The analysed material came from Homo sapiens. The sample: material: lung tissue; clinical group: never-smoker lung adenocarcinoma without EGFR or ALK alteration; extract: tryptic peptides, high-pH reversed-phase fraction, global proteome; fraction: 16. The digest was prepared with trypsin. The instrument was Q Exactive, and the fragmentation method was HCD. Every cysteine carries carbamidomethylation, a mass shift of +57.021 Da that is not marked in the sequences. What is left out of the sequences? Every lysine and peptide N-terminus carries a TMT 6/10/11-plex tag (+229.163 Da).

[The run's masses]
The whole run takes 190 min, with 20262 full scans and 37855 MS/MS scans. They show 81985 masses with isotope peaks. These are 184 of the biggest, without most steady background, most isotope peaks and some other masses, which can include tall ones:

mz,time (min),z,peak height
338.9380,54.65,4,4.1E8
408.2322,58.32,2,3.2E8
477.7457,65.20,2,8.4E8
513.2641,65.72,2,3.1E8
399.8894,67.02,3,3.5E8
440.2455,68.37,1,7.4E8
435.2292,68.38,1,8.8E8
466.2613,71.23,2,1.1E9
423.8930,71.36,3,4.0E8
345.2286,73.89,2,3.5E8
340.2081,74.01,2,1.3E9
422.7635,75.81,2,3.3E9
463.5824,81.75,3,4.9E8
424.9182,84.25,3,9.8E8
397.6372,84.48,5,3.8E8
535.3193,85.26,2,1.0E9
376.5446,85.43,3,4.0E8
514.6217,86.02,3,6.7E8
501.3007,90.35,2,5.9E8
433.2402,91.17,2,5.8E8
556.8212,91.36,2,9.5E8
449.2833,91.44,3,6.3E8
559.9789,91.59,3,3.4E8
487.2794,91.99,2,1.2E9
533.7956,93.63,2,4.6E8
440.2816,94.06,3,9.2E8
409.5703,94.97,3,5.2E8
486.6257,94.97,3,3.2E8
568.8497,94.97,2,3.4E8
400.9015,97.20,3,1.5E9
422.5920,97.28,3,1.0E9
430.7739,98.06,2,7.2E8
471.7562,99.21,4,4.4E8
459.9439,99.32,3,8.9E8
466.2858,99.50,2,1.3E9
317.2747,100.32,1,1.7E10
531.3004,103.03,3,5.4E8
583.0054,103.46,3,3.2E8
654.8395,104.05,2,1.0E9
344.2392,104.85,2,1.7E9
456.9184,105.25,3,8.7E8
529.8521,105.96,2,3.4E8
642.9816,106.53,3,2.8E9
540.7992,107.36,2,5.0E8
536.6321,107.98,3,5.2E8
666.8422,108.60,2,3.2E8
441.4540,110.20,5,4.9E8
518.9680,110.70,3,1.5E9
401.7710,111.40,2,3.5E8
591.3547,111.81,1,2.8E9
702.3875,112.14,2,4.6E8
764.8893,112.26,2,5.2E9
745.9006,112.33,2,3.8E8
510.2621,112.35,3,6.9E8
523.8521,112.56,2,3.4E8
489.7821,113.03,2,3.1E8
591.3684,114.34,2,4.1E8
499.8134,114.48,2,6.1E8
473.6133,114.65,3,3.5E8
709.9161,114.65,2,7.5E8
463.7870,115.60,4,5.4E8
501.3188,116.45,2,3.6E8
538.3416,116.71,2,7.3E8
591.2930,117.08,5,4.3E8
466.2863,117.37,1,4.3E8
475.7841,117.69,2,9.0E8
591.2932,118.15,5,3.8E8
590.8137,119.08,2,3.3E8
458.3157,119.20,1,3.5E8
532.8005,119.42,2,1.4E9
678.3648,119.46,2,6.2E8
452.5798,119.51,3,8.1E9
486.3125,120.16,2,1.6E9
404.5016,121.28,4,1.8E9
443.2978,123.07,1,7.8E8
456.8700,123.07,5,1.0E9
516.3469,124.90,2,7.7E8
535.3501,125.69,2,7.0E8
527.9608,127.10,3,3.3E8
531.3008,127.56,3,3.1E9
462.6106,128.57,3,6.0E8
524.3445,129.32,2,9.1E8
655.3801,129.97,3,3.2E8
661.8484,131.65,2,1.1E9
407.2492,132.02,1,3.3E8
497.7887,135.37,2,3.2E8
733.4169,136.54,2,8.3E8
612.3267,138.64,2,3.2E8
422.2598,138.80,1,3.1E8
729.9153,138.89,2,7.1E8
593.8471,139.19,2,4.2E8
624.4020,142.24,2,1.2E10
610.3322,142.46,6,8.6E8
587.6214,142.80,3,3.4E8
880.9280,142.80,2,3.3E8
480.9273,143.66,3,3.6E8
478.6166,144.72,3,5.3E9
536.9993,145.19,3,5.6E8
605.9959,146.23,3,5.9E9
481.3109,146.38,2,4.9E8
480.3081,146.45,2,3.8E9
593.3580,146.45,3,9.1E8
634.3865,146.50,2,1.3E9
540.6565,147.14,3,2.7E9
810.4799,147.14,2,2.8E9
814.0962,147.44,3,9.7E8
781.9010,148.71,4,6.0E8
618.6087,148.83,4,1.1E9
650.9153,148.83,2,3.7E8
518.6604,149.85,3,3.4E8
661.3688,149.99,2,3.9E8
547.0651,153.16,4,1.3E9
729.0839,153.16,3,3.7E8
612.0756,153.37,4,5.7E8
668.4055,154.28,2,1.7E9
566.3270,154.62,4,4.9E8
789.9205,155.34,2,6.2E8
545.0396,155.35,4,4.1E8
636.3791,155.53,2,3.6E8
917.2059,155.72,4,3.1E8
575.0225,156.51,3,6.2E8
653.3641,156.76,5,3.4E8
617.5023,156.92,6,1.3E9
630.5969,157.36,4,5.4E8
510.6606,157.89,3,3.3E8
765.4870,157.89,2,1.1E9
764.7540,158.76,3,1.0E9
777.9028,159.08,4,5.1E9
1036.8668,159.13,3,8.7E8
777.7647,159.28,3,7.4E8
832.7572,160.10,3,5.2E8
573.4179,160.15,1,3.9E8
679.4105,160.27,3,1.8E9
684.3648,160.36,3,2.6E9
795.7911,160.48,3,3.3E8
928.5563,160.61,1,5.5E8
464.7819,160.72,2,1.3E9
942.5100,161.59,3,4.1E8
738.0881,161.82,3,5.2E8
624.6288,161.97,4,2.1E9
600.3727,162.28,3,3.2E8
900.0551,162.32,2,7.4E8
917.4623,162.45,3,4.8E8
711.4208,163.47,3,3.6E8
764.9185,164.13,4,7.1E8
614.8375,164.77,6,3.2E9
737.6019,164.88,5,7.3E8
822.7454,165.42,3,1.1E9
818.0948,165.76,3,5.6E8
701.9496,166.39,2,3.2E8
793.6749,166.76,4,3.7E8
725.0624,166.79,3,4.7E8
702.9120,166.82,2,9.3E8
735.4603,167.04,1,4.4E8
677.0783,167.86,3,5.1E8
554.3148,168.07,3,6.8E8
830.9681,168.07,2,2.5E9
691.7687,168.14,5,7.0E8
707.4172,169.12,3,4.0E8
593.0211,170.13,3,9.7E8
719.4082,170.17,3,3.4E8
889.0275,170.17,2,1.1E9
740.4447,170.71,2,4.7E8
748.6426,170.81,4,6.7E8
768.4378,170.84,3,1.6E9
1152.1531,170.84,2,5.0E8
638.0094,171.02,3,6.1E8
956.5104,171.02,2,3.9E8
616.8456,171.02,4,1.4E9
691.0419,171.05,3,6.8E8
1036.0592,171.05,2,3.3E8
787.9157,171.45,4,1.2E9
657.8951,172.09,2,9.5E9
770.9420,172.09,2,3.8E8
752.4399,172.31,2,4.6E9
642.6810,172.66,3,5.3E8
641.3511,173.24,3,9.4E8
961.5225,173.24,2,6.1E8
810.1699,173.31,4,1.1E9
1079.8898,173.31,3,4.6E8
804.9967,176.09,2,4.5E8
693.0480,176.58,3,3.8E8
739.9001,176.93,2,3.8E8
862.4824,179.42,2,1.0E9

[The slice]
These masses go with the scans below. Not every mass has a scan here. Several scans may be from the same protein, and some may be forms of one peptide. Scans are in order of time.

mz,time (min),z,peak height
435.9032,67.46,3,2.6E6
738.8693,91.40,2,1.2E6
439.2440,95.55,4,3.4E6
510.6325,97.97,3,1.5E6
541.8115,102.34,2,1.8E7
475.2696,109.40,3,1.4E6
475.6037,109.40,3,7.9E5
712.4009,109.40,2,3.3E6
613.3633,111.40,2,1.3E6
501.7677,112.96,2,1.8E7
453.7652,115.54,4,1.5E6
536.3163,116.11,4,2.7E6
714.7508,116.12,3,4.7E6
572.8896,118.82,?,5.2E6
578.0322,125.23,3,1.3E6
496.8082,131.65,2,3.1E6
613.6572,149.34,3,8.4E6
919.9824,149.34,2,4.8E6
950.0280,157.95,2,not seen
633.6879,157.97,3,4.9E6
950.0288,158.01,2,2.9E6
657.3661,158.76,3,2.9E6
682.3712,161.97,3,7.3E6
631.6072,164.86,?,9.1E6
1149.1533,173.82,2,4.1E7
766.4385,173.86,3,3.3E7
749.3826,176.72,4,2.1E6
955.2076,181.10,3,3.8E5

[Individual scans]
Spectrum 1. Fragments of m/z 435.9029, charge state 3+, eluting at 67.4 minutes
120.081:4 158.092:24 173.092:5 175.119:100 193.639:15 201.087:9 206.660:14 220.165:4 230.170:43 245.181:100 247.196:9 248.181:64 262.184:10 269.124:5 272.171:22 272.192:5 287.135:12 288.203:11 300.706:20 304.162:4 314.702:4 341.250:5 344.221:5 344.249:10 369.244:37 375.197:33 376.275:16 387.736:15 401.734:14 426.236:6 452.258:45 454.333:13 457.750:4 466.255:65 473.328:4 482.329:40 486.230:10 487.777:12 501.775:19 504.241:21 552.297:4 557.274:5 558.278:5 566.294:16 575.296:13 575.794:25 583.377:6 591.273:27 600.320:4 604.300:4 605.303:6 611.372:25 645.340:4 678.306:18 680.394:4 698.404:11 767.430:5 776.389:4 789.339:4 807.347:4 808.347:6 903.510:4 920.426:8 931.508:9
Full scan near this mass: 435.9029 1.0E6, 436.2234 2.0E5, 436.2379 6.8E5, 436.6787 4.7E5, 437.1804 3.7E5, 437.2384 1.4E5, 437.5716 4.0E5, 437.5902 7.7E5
Proposed sequence: RLESSEAER - 0.99
Peak annotations:
175.119  y1 +R
304.162  y2 +E
375.197  y3 +A
504.241  y4 +E
591.273  y5 +S
678.306  y6 +S
807.347  y7 +E
920.426  y8 +L
193.639  b1²⁺ +R
314.702  b3²⁺ +LE
401.734  b5²⁺ +SS
931.508  b6 +E
466.255  b6²⁺
501.775  b7²⁺ +A
566.294  b8²⁺ +E
158.092  y1-NH3
287.135  y2-NH3
486.230  y4-H2O
789.339  y7-H2O
482.329  b2-NH3
611.372  b3-NH3
698.404  b4-NH3
903.510  a6
173.092  int. EA-CO
201.087  int. EA
230.170  intact tag

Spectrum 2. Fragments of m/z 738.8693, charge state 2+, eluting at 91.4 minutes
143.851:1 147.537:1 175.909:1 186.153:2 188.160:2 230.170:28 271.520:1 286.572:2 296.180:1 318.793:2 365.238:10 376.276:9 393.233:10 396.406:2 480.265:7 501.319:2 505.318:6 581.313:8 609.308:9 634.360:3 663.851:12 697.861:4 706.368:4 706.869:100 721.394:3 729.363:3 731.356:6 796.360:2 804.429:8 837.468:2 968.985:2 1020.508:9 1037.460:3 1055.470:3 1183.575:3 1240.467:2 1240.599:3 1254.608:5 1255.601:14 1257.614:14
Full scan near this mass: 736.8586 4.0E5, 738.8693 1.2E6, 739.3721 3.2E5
Proposed sequence: YSEM(ox)SEEK - 0.99
Peak annotations:
376.276  y1 +K
505.318  y2 +E
634.360  y3 +E
721.394  y4 +S
393.233  b1 +Y
480.265  b2 +S
609.308  b3 +E
804.429  y5-CH4SO
1020.508  y7-CH4SO
1037.460  b7-CH4SO
365.238  a1
581.313  a3
706.869  prec-CH4SO²⁺
230.170  intact tag

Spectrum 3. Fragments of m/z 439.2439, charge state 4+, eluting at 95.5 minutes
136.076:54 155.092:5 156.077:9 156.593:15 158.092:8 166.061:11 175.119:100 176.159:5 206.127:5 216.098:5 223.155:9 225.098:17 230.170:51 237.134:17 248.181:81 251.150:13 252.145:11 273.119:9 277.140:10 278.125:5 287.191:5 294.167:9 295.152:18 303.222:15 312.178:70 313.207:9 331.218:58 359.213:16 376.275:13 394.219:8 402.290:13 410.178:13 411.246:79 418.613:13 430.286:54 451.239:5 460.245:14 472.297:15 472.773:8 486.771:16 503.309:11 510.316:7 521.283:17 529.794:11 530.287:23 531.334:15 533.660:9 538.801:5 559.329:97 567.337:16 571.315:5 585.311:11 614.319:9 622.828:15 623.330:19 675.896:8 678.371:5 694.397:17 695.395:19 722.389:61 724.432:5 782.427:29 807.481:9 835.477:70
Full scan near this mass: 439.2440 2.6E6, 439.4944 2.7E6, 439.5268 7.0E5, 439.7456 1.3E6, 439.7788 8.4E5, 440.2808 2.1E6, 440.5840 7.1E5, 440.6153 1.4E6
Proposed sequence: TVEYLHSQGVVHR - 0.99
Peak annotations:
175.119  y1 +R
312.178  y2 +H
156.593  y2²⁺
411.246  y3 +V
206.127  y3²⁺
510.316  y4 +V
567.337  y5 +G
695.395  y6 +Q
782.427  y7 +S
460.245  y8²⁺ +H
331.218  b1 +T
430.286  b2 +V
559.329  b3 +E
722.389  b4 +Y
835.477  b5 +L
486.771  b6²⁺ +H
530.287  b7²⁺ +S
622.828  b9²⁺ +QG
158.092  y1-NH3
294.167  y2-H2O
295.152  y2-NH3
394.219  y3-NH3
678.371  y6-NH3
451.239  y8-H2O²⁺
521.283  b7-H2O²⁺
585.311  b8-H2O²⁺
614.319  b9-NH3²⁺
303.222  a1
402.290  a2
531.334  a3
694.397  a4
807.481  a5
216.098  int. SQ
223.155  int. LH-CO
225.098  int. HS
237.134  int. VH
251.150  int. LH
273.119  int. SQG
410.178  int. HSQG
136.076  imm Y
230.170  intact tag
623.330  b9²⁺+i

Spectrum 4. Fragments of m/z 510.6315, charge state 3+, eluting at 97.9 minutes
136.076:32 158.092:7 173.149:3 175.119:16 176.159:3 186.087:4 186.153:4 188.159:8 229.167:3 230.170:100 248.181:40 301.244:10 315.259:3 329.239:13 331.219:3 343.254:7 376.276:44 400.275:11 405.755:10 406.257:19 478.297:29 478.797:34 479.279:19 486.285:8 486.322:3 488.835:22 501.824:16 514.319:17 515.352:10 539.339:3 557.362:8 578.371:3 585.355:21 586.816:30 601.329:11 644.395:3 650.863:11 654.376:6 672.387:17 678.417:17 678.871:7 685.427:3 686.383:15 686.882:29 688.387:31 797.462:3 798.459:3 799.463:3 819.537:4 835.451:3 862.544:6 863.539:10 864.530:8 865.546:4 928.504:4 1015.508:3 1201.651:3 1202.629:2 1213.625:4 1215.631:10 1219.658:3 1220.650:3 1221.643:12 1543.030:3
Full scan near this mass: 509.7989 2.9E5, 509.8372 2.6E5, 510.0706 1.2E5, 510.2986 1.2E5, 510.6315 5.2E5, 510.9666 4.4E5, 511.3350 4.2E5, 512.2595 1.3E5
Proposed sequence: VANASYYRK - 0.90
Peak annotations:
376.276  y1 +K
1201.651  y8
601.329  y8²⁺
329.239  b1 +V
400.275  b2 +A
514.319  b3 +N
585.355  b4 +A
672.387  b5 +S
835.451  b6 +Y
515.352  y2-NH3
678.417  y3-NH3
928.504  y5-NH3
654.376  b5-H2O
301.244  a1
486.322  a3
557.362  a4
644.395  a5
136.076  imm Y
230.170  intact tag

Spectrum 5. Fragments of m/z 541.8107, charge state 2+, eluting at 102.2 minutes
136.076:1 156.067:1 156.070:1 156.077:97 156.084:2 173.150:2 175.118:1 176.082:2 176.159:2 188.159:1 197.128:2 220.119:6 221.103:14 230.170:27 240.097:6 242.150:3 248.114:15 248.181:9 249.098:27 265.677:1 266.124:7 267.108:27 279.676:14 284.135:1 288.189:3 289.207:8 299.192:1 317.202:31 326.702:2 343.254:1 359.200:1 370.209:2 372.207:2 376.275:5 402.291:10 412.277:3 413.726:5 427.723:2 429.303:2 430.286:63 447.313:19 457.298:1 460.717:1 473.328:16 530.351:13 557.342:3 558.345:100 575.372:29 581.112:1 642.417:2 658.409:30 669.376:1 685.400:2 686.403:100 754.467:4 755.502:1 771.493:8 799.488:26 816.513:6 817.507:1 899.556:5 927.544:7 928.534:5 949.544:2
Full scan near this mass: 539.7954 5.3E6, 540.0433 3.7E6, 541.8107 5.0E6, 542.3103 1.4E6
Proposed sequence: SLQQLQH - 0.99
Peak annotations:
156.077  y1 +H
284.135  y2 +Q
317.202  b1 +S
430.286  b2 +L
558.345  b3 +Q
686.403  b4 +Q
799.488  b5 +L
927.544  b6 +Q
266.124  y2-H2O
267.108  y2-NH3
412.277  b2-H2O
669.376  b4-NH3
289.207  a1
402.291  a2
530.351  a3
658.409  a4
771.493  a5
899.556  a6
242.150  int. LQ
370.209  int. LQQ
230.170  intact tag

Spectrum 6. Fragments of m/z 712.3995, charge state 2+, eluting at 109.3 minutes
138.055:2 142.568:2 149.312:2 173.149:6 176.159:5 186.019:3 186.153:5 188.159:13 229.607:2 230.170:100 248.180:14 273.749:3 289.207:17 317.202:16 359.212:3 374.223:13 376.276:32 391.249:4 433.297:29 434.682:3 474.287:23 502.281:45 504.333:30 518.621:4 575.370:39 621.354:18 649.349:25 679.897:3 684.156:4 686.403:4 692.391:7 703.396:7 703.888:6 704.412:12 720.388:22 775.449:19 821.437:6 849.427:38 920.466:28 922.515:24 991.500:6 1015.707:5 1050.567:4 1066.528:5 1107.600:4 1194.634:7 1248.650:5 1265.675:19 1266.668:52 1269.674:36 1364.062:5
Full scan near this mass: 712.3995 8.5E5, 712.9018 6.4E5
Proposed sequence: SGQFAEAAGK - 0.99
Peak annotations:
376.276  y1 +K
433.297  y2 +G
504.333  y3 +A
575.370  y4 +A
704.412  y5 +E
775.449  y6 +A
922.515  y7 +F
1050.567  y8 +Q
1107.600  y9 +G
317.202  b1 +S
374.223  b2 +G
502.281  b3 +Q
649.349  b4 +F
720.388  b5 +A
849.427  b6 +E
920.466  b7 +A
991.500  b8 +A
686.403  y5-H2O
289.207  a1
474.287  a3
621.354  a4
692.391  a5
821.437  a6
703.396  prec-H2O²⁺
703.888  prec-NH3²⁺
230.170  intact tag

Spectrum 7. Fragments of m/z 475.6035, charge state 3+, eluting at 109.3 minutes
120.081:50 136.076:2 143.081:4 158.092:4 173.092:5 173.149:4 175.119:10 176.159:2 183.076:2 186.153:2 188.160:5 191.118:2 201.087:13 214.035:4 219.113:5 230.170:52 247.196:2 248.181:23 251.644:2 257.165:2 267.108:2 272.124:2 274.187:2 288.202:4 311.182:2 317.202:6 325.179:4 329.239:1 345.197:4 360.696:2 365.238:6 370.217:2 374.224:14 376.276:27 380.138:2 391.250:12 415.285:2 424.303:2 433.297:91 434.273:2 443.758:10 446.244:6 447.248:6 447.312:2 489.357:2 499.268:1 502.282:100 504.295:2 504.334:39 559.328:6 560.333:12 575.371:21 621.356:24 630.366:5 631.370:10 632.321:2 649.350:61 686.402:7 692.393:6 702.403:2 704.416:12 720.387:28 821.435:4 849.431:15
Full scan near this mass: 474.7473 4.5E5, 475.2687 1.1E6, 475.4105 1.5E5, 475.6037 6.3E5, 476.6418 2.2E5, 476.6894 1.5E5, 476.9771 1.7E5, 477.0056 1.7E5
Proposed sequence: SGQFAEAAGK via the M+1 peak - 0.99
Peak annotations:
376.276  y1 +K
433.297  y2 +G
504.334  y3 +A
575.371  y4 +A
704.416  y5 +E
317.202  b1 +S
374.224  b2 +G
502.282  b3 +Q
649.350  b4 +F
720.387  b5 +A
849.431  b6 +E
415.285  y2-H2O
686.402  y5-H2O
632.321  b4-NH3
621.356  a4
692.393  a5
821.435  a6
143.081  int. AA
173.092  int. AE-CO
183.076  int. AE-H2O
191.118  int. FA-CO
201.087  int. AE
219.113  int. FA
272.124  int. AEA
120.081  imm F
230.170  intact tag

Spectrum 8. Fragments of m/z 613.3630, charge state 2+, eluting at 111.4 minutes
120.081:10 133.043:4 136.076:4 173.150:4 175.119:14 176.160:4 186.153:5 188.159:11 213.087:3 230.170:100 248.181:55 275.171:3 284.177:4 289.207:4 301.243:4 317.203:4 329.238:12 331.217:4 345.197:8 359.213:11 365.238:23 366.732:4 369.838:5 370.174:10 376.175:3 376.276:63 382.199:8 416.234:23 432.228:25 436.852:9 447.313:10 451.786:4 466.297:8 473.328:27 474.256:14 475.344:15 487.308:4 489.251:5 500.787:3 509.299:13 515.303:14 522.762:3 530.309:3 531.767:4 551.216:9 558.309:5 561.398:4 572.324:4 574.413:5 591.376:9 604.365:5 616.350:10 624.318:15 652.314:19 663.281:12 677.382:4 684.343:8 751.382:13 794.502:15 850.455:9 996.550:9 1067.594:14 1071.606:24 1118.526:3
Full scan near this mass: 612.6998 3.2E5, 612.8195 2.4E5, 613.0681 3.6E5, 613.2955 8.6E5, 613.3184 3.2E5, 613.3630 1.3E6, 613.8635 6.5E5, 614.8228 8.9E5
Proposed sequence: SDGYVVK - 0.99
Peak annotations:
376.276  y1 +K
475.344  y2 +V
574.413  y3 +V
794.502  y5 +GY
317.203  b1 +S
432.228  b2 +D
489.251  b3 +G
652.314  b4 +Y
751.382  b5 +V
850.455  b6 +V
289.207  a1
624.318  a4
136.076  imm Y
230.170  intact tag

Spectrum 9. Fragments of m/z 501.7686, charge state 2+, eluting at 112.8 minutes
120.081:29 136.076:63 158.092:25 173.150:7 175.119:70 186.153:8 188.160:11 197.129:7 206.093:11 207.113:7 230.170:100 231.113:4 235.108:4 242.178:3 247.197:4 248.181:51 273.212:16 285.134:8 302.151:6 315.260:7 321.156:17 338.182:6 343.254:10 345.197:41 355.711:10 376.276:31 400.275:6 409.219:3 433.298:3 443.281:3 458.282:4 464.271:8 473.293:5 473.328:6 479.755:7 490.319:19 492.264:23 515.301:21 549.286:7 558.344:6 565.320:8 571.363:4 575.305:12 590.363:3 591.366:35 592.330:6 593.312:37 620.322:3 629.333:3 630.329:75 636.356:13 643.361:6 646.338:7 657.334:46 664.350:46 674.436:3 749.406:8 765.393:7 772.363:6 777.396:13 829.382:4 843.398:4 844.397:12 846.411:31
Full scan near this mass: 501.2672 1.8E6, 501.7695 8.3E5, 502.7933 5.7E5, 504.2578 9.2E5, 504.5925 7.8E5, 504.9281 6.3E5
Proposed sequence: none found

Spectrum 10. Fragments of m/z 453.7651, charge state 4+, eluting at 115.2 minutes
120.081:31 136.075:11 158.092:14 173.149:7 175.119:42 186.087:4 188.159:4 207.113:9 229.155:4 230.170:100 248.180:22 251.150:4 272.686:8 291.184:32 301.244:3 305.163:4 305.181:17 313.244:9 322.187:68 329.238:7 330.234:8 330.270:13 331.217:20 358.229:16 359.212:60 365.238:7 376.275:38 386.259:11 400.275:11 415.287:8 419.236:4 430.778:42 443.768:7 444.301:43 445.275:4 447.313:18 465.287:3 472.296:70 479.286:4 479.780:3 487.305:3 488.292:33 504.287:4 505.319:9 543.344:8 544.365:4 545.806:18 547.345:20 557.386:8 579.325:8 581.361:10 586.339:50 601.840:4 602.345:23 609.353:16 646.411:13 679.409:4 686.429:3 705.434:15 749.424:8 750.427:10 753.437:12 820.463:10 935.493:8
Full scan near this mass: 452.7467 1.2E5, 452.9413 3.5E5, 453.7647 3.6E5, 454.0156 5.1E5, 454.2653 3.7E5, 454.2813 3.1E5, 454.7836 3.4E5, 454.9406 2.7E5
Proposed sequence: ELHLDN(deam)NKLTR - 0.98
Peak annotations:
175.119  y1 +R
430.778  y5²⁺
488.292  y6²⁺ +N(deam)
545.806  y7²⁺ +D
602.345  y8²⁺ +L
359.212  b1 +E
472.296  b2 +L
609.353  b3 +H
305.181  b3²⁺
419.236  b5²⁺ +LD
158.092  y1-NH3
479.286  y6-H2O²⁺
479.780  y6-NH3²⁺
331.217  a1
444.301  a2
581.361  a3
230.170  intact tag

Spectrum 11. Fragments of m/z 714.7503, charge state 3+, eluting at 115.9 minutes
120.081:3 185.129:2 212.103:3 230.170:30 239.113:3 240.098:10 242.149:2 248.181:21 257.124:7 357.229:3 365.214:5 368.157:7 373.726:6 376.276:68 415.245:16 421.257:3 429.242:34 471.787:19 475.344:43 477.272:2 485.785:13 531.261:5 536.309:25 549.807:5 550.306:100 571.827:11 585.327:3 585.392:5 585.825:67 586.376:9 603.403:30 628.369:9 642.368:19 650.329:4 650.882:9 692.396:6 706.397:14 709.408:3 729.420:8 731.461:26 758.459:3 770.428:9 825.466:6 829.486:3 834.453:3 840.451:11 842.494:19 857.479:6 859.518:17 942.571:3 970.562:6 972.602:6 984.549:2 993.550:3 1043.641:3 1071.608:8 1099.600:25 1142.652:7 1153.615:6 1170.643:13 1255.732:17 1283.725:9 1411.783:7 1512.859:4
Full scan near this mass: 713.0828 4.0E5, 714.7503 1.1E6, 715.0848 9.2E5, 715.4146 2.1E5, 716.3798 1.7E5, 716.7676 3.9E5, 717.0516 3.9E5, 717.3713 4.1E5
Proposed sequence: RQSQQLEALQQQVK - 0.99
Peak annotations:
376.276  y1 +K
475.344  y2 +V
603.403  y3 +Q
731.461  y4 +Q
859.518  y5 +Q
972.602  y6 +L
1043.641  y7 +A
729.420  b4
365.214  b4²⁺
857.479  b5 +Q
429.242  b5²⁺
970.562  b6 +L
485.785  b6²⁺
1099.600  b7 +E
550.306  b7²⁺
1170.643  b8 +A
585.825  b8²⁺
1283.725  b9 +L
642.368  b9²⁺
1411.783  b10 +Q
706.397  b10²⁺
770.428  b11²⁺ +Q
834.453  b12²⁺ +Q
585.392  y3-H2O
586.376  y3-NH3
842.494  y5-NH3
840.451  b5-NH3
477.272  b6-NH3²⁺
1153.615  b8-NH3
829.486  a5
942.571  a6
1071.608  a7
1142.652  a8
1255.732  a9
185.129  int. AL
242.149  int. QL
257.124  int. QQ
230.170  intact tag

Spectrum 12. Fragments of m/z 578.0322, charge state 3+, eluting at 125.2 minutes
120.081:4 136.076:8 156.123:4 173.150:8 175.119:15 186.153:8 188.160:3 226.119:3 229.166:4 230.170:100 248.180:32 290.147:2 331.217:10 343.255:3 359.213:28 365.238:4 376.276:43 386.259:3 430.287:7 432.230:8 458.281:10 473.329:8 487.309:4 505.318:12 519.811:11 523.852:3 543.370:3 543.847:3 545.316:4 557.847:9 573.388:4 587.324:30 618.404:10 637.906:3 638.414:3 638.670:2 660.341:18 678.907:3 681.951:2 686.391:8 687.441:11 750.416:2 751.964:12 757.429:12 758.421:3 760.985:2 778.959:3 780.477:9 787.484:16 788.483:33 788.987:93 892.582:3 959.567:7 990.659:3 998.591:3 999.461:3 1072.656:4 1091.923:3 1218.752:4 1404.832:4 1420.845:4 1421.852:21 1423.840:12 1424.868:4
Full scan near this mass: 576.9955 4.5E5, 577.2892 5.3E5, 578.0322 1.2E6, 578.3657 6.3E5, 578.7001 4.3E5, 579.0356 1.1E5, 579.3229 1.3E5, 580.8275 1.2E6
Proposed sequence: EVEVAKLEK - 0.99
Peak annotations:
376.276  y1 +K
505.318  y2 +E
618.404  y3 +L
523.852  y5²⁺ +AK
573.388  y6²⁺ +V
637.906  y7²⁺ +E
687.441  y8²⁺ +V
359.213  b1 +E
458.281  b2 +V
587.324  b3 +E
686.391  b4 +V
757.429  b5 +A
557.847  b6²⁺ +K
678.907  b8²⁺ +LE
487.309  y2-H2O
331.217  a1
430.287  a2
230.170  intact tag

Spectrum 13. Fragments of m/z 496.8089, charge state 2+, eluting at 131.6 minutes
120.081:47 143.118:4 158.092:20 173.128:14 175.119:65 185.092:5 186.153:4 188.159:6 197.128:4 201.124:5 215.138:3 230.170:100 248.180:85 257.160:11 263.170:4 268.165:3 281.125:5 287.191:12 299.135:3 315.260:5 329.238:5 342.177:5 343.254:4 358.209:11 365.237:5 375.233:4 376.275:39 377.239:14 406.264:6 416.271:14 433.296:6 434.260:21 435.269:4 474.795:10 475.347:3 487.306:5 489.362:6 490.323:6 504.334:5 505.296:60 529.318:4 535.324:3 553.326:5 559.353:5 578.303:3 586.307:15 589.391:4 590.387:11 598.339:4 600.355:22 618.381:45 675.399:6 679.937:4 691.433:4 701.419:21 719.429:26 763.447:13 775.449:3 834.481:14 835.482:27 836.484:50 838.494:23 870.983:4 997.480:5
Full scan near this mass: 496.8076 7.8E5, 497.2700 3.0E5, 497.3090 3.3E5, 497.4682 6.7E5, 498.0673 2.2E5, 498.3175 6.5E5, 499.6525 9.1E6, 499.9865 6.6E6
Proposed sequence: GFAITVR - 0.98
Peak annotations:
175.119  y1 +R
375.233  y3 +TV
559.353  y5 +AI
287.191  b1 +G
434.260  b2 +F
505.296  b3 +A
618.381  b4 +I
719.429  b5 +T
158.092  y1-NH3
257.160  y2-NH3
358.209  y3-NH3
701.419  b5-H2O
406.264  a2
590.387  a4
691.433  a5
120.081  imm F
230.170  intact tag

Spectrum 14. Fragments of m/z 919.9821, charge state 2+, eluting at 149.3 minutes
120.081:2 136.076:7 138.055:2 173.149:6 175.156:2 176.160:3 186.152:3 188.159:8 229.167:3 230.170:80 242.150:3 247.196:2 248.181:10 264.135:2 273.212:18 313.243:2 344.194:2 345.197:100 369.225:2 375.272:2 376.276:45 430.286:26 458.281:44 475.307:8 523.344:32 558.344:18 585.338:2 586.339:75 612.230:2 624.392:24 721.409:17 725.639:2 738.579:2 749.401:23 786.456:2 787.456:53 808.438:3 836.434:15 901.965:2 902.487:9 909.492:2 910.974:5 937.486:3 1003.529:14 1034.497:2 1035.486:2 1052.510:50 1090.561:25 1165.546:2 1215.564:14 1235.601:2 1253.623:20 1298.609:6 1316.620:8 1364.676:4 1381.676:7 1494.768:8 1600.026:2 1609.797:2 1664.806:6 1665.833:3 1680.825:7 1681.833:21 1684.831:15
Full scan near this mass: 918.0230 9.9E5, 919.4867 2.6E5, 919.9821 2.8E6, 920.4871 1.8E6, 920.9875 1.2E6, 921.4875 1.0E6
Proposed sequence: DLQYSTDYTFK - 0.99
Peak annotations:
376.276  y1 +K
523.344  y2 +F
624.392  y3 +T
787.456  y4 +Y
902.487  y5 +D
1003.529  y6 +T
1090.561  y7 +S
1253.623  y8 +Y
1381.676  y9 +Q
1494.768  y10 +L
345.197  b1 +D
458.281  b2 +L
586.339  b3 +Q
749.401  b4 +Y
836.434  b5 +S
937.486  b6 +T
1052.510  b7 +D
1215.564  b8 +Y
1316.620  b9 +T
1034.497  b7-H2O
1035.486  b7-NH3
1298.609  b9-H2O
430.286  a2
558.344  a3
721.409  a4
808.438  a5
909.492  a6
910.974  prec-H2O²⁺
242.150  int. LQ
120.081  imm F
136.076  imm Y
230.170  intact tag

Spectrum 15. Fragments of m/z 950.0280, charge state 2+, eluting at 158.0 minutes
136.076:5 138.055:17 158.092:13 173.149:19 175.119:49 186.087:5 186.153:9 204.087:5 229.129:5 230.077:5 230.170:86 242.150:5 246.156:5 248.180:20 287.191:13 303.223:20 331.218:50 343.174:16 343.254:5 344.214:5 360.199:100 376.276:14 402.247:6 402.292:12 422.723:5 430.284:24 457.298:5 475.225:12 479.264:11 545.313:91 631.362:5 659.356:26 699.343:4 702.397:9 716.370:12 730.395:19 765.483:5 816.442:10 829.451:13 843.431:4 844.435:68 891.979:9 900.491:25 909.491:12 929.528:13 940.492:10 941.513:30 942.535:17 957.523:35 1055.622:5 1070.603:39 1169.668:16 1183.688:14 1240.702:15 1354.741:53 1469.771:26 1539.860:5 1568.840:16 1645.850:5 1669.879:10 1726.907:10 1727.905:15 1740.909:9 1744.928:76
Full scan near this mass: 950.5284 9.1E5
Proposed sequence: TVDNANILLQIDNAR - 0.99
Peak annotations:
175.119  y1 +R
246.156  y2 +A
360.199  y3 +N
475.225  y4 +D
716.370  y6 +QI
829.451  y7 +L
942.535  y8 +L
1055.622  y9 +I
1169.668  y10 +N
1240.702  y11 +A
1354.741  y12 +N
1469.771  y13 +D
1568.840  y14 +V
331.218  b1 +T
430.284  b2 +V
545.313  b3 +D
659.356  b4 +N
730.395  b5 +A
844.435  b6 +N
957.523  b7 +I
1070.603  b8 +L
1183.688  b9 +L
1539.860  b12 +QID
158.092  y1-NH3
229.129  y2-NH3
343.174  y3-NH3
699.343  y6-NH3
940.492  b7-NH3
303.223  a1
402.292  a2
631.362  a4
702.397  a5
816.442  a6
929.528  a7
941.513  prec-NH3²⁺
186.087  int. NA
230.077  int. DN
242.150  int. LQ
230.170  intact tag

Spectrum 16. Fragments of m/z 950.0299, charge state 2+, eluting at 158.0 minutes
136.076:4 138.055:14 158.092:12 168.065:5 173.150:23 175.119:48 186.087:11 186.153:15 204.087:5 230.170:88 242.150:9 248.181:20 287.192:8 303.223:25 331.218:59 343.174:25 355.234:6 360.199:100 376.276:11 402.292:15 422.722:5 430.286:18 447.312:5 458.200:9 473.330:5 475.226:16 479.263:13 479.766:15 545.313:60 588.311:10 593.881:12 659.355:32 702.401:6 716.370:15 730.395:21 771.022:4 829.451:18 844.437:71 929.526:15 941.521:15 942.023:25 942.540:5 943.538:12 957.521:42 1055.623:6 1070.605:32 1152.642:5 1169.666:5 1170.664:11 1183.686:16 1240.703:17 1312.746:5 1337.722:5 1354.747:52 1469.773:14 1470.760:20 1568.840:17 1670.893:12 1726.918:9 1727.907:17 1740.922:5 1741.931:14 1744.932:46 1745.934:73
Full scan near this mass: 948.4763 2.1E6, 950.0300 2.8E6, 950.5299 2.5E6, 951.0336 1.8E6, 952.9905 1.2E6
The same precursor as scan 15 and at about the same time. Shared peaks include scan 15's y7, y8, y9, y10, y11, y12, y13 and y14.
Proposed sequence: TVDNANILLQIDNAR - 0.99
Peak annotations:
175.119  y1 +R
360.199  y3 +NA
475.226  y4 +D
588.311  y5 +I
716.370  y6 +Q
829.451  y7 +L
942.540  y8 +L
1055.623  y9 +I
1169.666  y10 +N
1240.703  y11 +A
1354.747  y12 +N
1469.773  y13 +D
1568.840  y14 +V
331.218  b1 +T
430.286  b2 +V
545.313  b3 +D
659.355  b4 +N
730.395  b5 +A
844.437  b6 +N
957.521  b7 +I
1070.605  b8 +L
1183.686  b9 +L
158.092  y1-NH3
343.174  y3-NH3
458.200  y4-NH3
1152.642  y10-NH3
1337.722  y12-NH3
303.223  a1
402.292  a2
702.401  a5
929.526  a7
941.521  prec-NH3²⁺
186.087  int. NA
242.150  int. LQ
355.234  int. LLQ
230.170  intact tag
942.023  prec-NH3²⁺+i

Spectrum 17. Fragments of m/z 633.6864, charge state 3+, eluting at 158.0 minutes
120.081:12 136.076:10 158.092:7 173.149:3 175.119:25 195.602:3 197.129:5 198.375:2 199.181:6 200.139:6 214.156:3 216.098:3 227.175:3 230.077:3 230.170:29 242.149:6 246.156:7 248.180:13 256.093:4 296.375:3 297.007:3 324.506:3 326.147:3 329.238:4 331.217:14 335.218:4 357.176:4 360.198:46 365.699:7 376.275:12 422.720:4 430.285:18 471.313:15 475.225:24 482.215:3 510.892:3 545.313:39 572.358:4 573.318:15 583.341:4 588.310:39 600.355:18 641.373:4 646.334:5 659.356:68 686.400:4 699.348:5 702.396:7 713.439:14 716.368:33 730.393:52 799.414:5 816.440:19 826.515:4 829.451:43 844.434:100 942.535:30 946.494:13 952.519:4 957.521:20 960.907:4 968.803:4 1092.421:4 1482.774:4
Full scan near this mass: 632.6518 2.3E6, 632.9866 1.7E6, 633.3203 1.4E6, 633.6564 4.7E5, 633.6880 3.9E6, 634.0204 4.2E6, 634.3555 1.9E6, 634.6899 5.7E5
Same neutral mass as scan 15, in a different charge state and at about the same time. Recurring here: that scan's b7, y1, y2, y3, y4, y6, y7 and y8.
Proposed sequence: TVDNANILLQIDNAR - 0.99
Peak annotations:
175.119  y1 +R
246.156  y2 +A
360.198  y3 +N
475.225  y4 +D
588.310  y5 +I
716.368  y6 +Q
829.451  y7 +L
942.535  y8 +L
331.217  b1 +T
430.285  b2 +V
545.313  b3 +D
659.356  b4 +N
730.393  b5 +A
844.434  b6 +N
957.521  b7 +I
158.092  y1-NH3
702.396  a5
816.440  a6
199.181  int. IL-CO
214.156  int. LQ-CO
227.175  int. IL
230.077  int. DN
242.149  int. LQ
357.176  int. QID
230.170  intact tag

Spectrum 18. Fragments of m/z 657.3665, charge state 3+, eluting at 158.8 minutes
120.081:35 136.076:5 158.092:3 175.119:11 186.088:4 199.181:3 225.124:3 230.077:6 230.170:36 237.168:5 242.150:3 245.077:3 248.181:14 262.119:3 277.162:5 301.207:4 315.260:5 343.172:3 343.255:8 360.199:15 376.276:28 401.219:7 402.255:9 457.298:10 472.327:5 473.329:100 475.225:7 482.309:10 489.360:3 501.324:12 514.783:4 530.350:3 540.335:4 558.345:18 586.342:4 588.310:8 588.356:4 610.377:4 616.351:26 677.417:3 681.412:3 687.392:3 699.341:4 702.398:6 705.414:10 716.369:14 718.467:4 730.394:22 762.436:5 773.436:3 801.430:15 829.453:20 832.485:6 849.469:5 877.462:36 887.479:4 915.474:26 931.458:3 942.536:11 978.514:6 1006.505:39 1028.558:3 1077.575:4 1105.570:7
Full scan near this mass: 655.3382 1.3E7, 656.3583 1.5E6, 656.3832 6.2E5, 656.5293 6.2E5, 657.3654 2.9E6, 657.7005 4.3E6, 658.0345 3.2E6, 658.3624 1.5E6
Compared with scan 16, the neutral mass is about 71.03 Da heavier. The peaks in common include scan 16's y1, y3, y4, y5, y6, y7 and y8. Shifted by that mass: that scan's b1 to 402.255 (b2 here), b2 to 501.324 (b3 here), b3 to 616.351 (b4 here), b4 to 730.394 (b5 here), b5 to 801.430 (b6 here).
Proposed sequence: ATVDNANILLQIDNAR - 0.99
Peak annotations:
175.119  y1 +R
360.199  y3 +NA
475.225  y4 +D
588.310  y5 +I
716.369  y6 +Q
829.453  y7 +L
942.536  y8 +L
301.207  b1 +A
402.255  b2 +T
501.324  b3 +V
616.351  b4 +D
730.394  b5 +N
801.430  b6 +A
915.474  b7 +N
1028.558  b8 +I
158.092  y1-NH3
343.172  y3-NH3
699.341  y6-NH3
473.329  a3
588.356  a4
702.398  a5
773.436  a6
887.479  a7
186.088  int. NA
230.077  int. DN
242.150  int. LQ
230.170  intact tag

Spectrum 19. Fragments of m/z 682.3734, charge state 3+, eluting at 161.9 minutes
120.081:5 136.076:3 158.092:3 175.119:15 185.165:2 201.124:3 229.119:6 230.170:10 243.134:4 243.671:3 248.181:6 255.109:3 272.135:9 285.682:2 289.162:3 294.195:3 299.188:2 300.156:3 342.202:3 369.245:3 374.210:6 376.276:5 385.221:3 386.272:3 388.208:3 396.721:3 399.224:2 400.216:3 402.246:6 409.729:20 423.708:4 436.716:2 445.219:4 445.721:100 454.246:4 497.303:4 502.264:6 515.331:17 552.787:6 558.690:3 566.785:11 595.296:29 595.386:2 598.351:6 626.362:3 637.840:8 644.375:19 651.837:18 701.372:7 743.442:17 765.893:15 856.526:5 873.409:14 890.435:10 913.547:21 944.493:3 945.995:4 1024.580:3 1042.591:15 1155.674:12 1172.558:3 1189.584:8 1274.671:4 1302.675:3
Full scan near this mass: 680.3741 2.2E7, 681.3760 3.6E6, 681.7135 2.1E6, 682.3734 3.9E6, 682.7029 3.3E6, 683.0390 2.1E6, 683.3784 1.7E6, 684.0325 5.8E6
Proposed sequence: RQTCDIEGLVELLNR - 0.99
Peak annotations:
175.119  y1 +R
289.162  y2 +N
402.246  y3 +L
515.331  y4 +L
644.375  y5 +E
743.442  y6 +V
856.526  y7 +L
913.547  y8 +G
1042.591  y9 +E
1155.674  y10 +I
386.272  b1 +R
388.208  b4²⁺ +QTC
890.435  b5 +D
445.721  b5²⁺
502.264  b6²⁺ +I
566.785  b7²⁺ +E
1189.584  b8 +G
595.296  b8²⁺
1302.675  b9 +L
651.837  b9²⁺
701.372  b10²⁺ +V
765.893  b11²⁺ +E
158.092  y1-NH3
272.135  y2-NH3
385.221  y3-NH3
626.362  y5-H2O
1024.580  y9-H2O
497.303  b2-NH3
598.351  b3-NH3
299.188  b3-H2O²⁺
873.409  b5-NH3
436.716  b5-H2O²⁺
1172.558  b8-NH3
1274.671  a9
201.124  int. DI-CO
229.119  int. DI
243.134  int. IE
300.156  int. IEG
342.202  int. LVE
399.224  int. EGLV
230.170  intact tag

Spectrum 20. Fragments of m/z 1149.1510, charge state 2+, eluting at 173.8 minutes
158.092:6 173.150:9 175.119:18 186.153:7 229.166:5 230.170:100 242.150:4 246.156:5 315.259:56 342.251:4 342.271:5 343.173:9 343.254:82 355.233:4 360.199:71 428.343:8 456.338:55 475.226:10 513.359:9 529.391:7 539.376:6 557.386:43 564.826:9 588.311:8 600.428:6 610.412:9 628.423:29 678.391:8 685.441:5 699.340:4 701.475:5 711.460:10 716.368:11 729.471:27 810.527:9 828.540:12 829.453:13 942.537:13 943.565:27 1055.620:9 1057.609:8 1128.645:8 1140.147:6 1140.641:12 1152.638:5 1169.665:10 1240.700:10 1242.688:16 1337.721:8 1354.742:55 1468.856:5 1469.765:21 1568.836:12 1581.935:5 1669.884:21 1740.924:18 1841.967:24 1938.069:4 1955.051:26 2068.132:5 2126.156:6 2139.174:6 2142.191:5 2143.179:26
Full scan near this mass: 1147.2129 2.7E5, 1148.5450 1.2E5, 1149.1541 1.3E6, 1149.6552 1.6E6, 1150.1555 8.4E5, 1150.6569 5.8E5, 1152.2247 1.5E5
Compared with scan 18, this peptide measures about 327.21 Da heavier. Recurring here: that scan's y1, y3, y4, y5, y6, y7 and y8. Moved by the same mass: scan 18's b1 to 628.423 (b4 here), b2 to 729.471 (b5 here), b3 to 828.540 (b6 here), b4 to 943.565 (b7 here), b5 to 1057.609 (b8 here).
Proposed sequence: ILTATVDNANILLQIDNAR - 0.99
Peak annotations:
175.119  y1 +R
246.156  y2 +A
360.199  y3 +N
475.226  y4 +D
588.311  y5 +I
716.368  y6 +Q
829.453  y7 +L
942.537  y8 +L
1055.620  y9 +I
1169.665  y10 +N
1240.700  y11 +A
1354.742  y12 +N
1469.765  y13 +D
1568.836  y14 +V
1669.884  y15 +T
1740.924  y16 +A
1841.967  y17 +T
1955.051  y18 +L
343.254  b1 +I
456.338  b2 +L
557.386  b3 +T
628.423  b4 +A
729.471  b5 +T
828.540  b6 +V
943.565  b7 +D
1057.609  b8 +N
1128.645  b9 +A
1242.688  b10 +N
1468.856  b12 +IL
1581.935  b13 +L
158.092  y1-NH3
343.173  y3-NH3
699.340  y6-NH3
1152.638  y10-NH3
1337.721  y12-NH3
539.376  b3-H2O
610.412  b4-H2O
711.460  b5-H2O
810.527  b6-H2O
315.259  a1
428.343  a2
529.391  a3
600.428  a4
701.475  a5
1140.147  prec-H2O²⁺
1140.641  prec-NH3²⁺
242.150  int. LQ
355.233  int. LLQ
230.170  intact tag

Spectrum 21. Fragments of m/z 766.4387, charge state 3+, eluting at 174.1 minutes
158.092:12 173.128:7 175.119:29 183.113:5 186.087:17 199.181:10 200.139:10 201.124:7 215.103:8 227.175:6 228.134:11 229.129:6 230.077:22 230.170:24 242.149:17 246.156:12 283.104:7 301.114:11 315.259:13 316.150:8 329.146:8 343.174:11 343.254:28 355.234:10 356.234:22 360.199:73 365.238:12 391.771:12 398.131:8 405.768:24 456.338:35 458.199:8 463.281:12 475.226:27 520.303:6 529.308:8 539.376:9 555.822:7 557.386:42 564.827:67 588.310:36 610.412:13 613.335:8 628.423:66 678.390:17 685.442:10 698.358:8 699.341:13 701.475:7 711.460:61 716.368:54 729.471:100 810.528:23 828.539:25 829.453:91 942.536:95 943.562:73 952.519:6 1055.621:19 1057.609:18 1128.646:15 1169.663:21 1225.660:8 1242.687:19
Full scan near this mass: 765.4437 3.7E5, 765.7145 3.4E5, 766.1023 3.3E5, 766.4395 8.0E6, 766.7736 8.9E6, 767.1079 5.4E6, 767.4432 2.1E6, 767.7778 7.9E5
The same neutral mass as scan 20, in a different charge state and at about the same time. The peaks in common include that scan's y3, y4, y5, y6, y7, y8, y9 and y10.
Proposed sequence: ILTATVDNANILLQIDNAR - 0.99
Peak annotations:
175.119  y1 +R
246.156  y2 +A
360.199  y3 +N
475.226  y4 +D
588.310  y5 +I
716.368  y6 +Q
829.453  y7 +L
942.536  y8 +L
1055.621  y9 +I
1169.663  y10 +N
343.254  b1 +I
456.338  b2 +L
557.386  b3 +T
628.423  b4 +A
729.471  b5 +T
828.539  b6 +V
943.562  b7 +D
1057.609  b8 +N
1128.646  b9 +A
1242.687  b10 +N
158.092  y1-NH3
229.129  y2-NH3
343.174  y3-NH3
458.199  y4-NH3
698.358  y6-H2O
699.341  y6-NH3
539.376  b3-H2O
610.412  b4-H2O
711.460  b5-H2O
810.528  b6-H2O
1225.660  b10-NH3
315.259  a1
701.475  a5
173.128  int. TV-CO
183.113  int. TV-H2O
186.087  int. NA
199.181  int. IL-CO
200.139  int. NI-CO
201.124  int. TV
215.103  int. VD
227.175  int. IL
228.134  int. NI
230.077  int. DN
242.149  int. LQ
301.114  int. DNA
316.150  int. TVD
329.146  int. VDN
355.234  int. LLQ
230.170  intact tag

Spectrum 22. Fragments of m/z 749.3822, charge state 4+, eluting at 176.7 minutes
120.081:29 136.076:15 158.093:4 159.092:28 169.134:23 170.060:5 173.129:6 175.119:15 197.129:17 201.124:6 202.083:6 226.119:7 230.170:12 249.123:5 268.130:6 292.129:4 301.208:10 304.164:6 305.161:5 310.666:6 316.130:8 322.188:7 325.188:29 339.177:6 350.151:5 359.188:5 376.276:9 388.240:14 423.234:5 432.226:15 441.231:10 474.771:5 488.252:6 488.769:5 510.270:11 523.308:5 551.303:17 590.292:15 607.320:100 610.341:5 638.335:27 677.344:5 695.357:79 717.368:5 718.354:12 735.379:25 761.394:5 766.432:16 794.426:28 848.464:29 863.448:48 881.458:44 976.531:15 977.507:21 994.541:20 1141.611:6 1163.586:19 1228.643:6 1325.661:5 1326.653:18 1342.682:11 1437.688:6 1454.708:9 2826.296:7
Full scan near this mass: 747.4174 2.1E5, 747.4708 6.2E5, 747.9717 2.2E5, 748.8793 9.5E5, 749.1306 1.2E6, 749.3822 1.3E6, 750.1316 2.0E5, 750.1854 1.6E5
Proposed sequence: ASYSGVSLFSNPVQYWEIQPSTFR via the M+2 peak - 0.99
Peak annotations:
175.119  y1 +R
322.188  y2 +F
423.234  y3 +T
510.270  y4 +S
607.320  y5 +P
304.164  y5²⁺
735.379  y6 +Q
848.464  y7 +I
977.507  y8 +E
1163.586  y9 +W
1326.653  y10 +Y
1454.708  y11 +Q
301.208  b1 +A
388.240  b2 +S
551.303  b3 +Y
638.335  b4 +S
695.357  b5 +G
794.426  b6 +V
881.458  b7 +S
994.541  b8 +L
1141.611  b9 +F
1228.643  b10 +S
1342.682  b11 +N
158.093  y1-NH3
305.161  y2-NH3
590.292  y5-NH3
717.368  y6-H2O
718.354  y6-NH3
359.188  y6-H2O²⁺
1437.688  y11-NH3
677.344  b5-H2O
863.448  b7-H2O
976.531  b8-H2O
1325.661  b11-NH3
523.308  a3
610.341  a4
766.432  a6
169.134  int. PV-CO
173.129  int. SL-CO
197.129  int. PV
201.124  int. SL
202.083  int. SN
226.119  int. QP
249.123  int. TF
292.129  int. QY
316.130  int. WE
325.188  int. PVQ
350.151  int. YW
488.252  int. PVQY
120.081  imm F
136.076  imm Y
159.092  imm W
230.170  intact tag

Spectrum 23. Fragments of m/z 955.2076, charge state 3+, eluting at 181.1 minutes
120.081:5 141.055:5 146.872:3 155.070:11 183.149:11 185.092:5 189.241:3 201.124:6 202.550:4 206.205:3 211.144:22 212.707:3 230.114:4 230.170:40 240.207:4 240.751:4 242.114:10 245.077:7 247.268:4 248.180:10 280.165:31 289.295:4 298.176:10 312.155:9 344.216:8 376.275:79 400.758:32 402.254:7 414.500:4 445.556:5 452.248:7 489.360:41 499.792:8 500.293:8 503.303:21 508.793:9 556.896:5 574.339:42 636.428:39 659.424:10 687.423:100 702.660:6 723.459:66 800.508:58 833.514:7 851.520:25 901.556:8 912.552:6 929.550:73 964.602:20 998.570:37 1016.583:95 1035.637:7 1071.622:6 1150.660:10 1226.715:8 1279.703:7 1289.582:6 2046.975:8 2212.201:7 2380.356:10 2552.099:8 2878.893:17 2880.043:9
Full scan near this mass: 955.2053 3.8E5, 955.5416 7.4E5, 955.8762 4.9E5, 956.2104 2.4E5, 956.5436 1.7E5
Proposed sequence: TATALLESPLSATVEDALQSFLK - 0.99
Peak annotations:
376.275  y1 +K
489.360  y2 +L
636.428  y3 +F
723.459  y4 +S
851.520  y5 +Q
964.602  y6 +L
1035.637  y7 +A
1150.660  y8 +D
1279.703  y9 +E
402.254  b2 +TA
503.303  b3 +T
574.339  b4 +A
687.423  b5 +L
800.508  b6 +L
929.550  b7 +E
1016.583  b8 +S
1226.715  b10 +PL
833.514  y5-H2O
998.570  b8-H2O
659.424  a5
901.556  a7
183.149  int. PL-CO
185.092  int. SP
201.124  int. LS
211.144  int. PL
245.077  int. ED
280.165  int. SPL-H2O
298.176  int. SPL
120.081  imm F
230.170  intact tag

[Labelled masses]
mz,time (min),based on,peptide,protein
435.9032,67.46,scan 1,RLESSEAER,RAI14
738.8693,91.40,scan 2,YSEM(ox)SEEK,U2SURP
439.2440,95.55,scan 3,TVEYLHSQGVVHR,RPS6KA1
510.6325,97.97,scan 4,VANASYYRK,U2SURP
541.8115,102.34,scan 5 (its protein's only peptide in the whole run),SLQQLQH,ZNRD2 (rests on one peptide)
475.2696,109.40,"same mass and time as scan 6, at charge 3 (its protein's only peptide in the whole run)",SGQFAEAAGK,SPAG1 (rests on one peptide)
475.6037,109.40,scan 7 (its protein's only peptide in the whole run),SGQFAEAAGK via the M+1 peak,SPAG1 (rests on one peptide)
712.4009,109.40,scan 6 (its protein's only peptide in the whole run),SGQFAEAAGK,SPAG1 (rests on one peptide)
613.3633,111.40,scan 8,SDGYVVK,RPS6KA1
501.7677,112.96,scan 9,unknown,-
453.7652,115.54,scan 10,ELHLDN(deam)NKLTR,DCN
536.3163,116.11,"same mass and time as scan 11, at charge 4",RQSQQLEALQQQVK,RAI14
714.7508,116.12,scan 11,RQSQQLEALQQQVK,RAI14
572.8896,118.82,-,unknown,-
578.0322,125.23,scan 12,EVEVAKLEK,RAI14
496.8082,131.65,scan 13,GFAITVR,AGPAT4
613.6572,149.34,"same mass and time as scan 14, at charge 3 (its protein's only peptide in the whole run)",DLQYSTDYTFK,PTPRC (rests on one peptide)
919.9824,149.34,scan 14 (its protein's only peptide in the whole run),DLQYSTDYTFK,PTPRC (rests on one peptide)
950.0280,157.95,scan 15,TVDNANILLQIDNAR,"KRT17 (or a close relative), a contaminant"
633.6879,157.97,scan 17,TVDNANILLQIDNAR,"KRT17 (or a close relative), a contaminant"
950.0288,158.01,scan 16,TVDNANILLQIDNAR,"KRT17 (or a close relative), a contaminant"
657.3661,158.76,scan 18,ATVDNANILLQIDNAR,"KRT17 (or a close relative), a contaminant"
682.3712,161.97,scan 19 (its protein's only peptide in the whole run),RQTCDIEGLVELLNR,RGS14 (rests on one peptide)
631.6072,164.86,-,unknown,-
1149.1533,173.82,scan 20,ILTATVDNANILLQIDNAR,"KRT17 (or a close relative), a contaminant"
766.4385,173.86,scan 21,ILTATVDNANILLQIDNAR,"KRT17 (or a close relative), a contaminant"
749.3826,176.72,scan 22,ASYSGVSLFSNPVQYWEIQPSTFR via the M+2 peak,DCN
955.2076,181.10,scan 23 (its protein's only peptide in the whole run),TATALLESPLSATVEDALQSFLK,RMDN3 (rests on one peptide)

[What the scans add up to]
- Scans 1, 11 and 12: 3 peptides of Ankycorbin (RAI14, Q9P0K7). These scans cover residues 444-452, 762-770 and 913-926 of its 980 residues.
- Scans 2 and 4: 2 peptides of U2 snRNP-associated SURP motif-containing protein (U2SURP, O15042). These scans cover residues 609-617 and 833-840 of its 1029 residues.
- Scans 3 and 8: 2 peptides of Ribosomal protein S6 kinase alpha-1 (RPS6KA1, Q15418). These scans cover residues 415-421 and 522-534 of its 735 residues.
- Scans 10 and 22: 2 peptides of Decorin (DCN, P07585). These scans cover residues 273-283 and 322-345 of its 359 residues.
- Scans 15, 16, 17, 18, 20 and 21: 3 peptides of Keratin, type I cytoskeletal 17 (KRT17, Q04695), a common contaminant. These scans cover residues 145-163 of its 432 residues.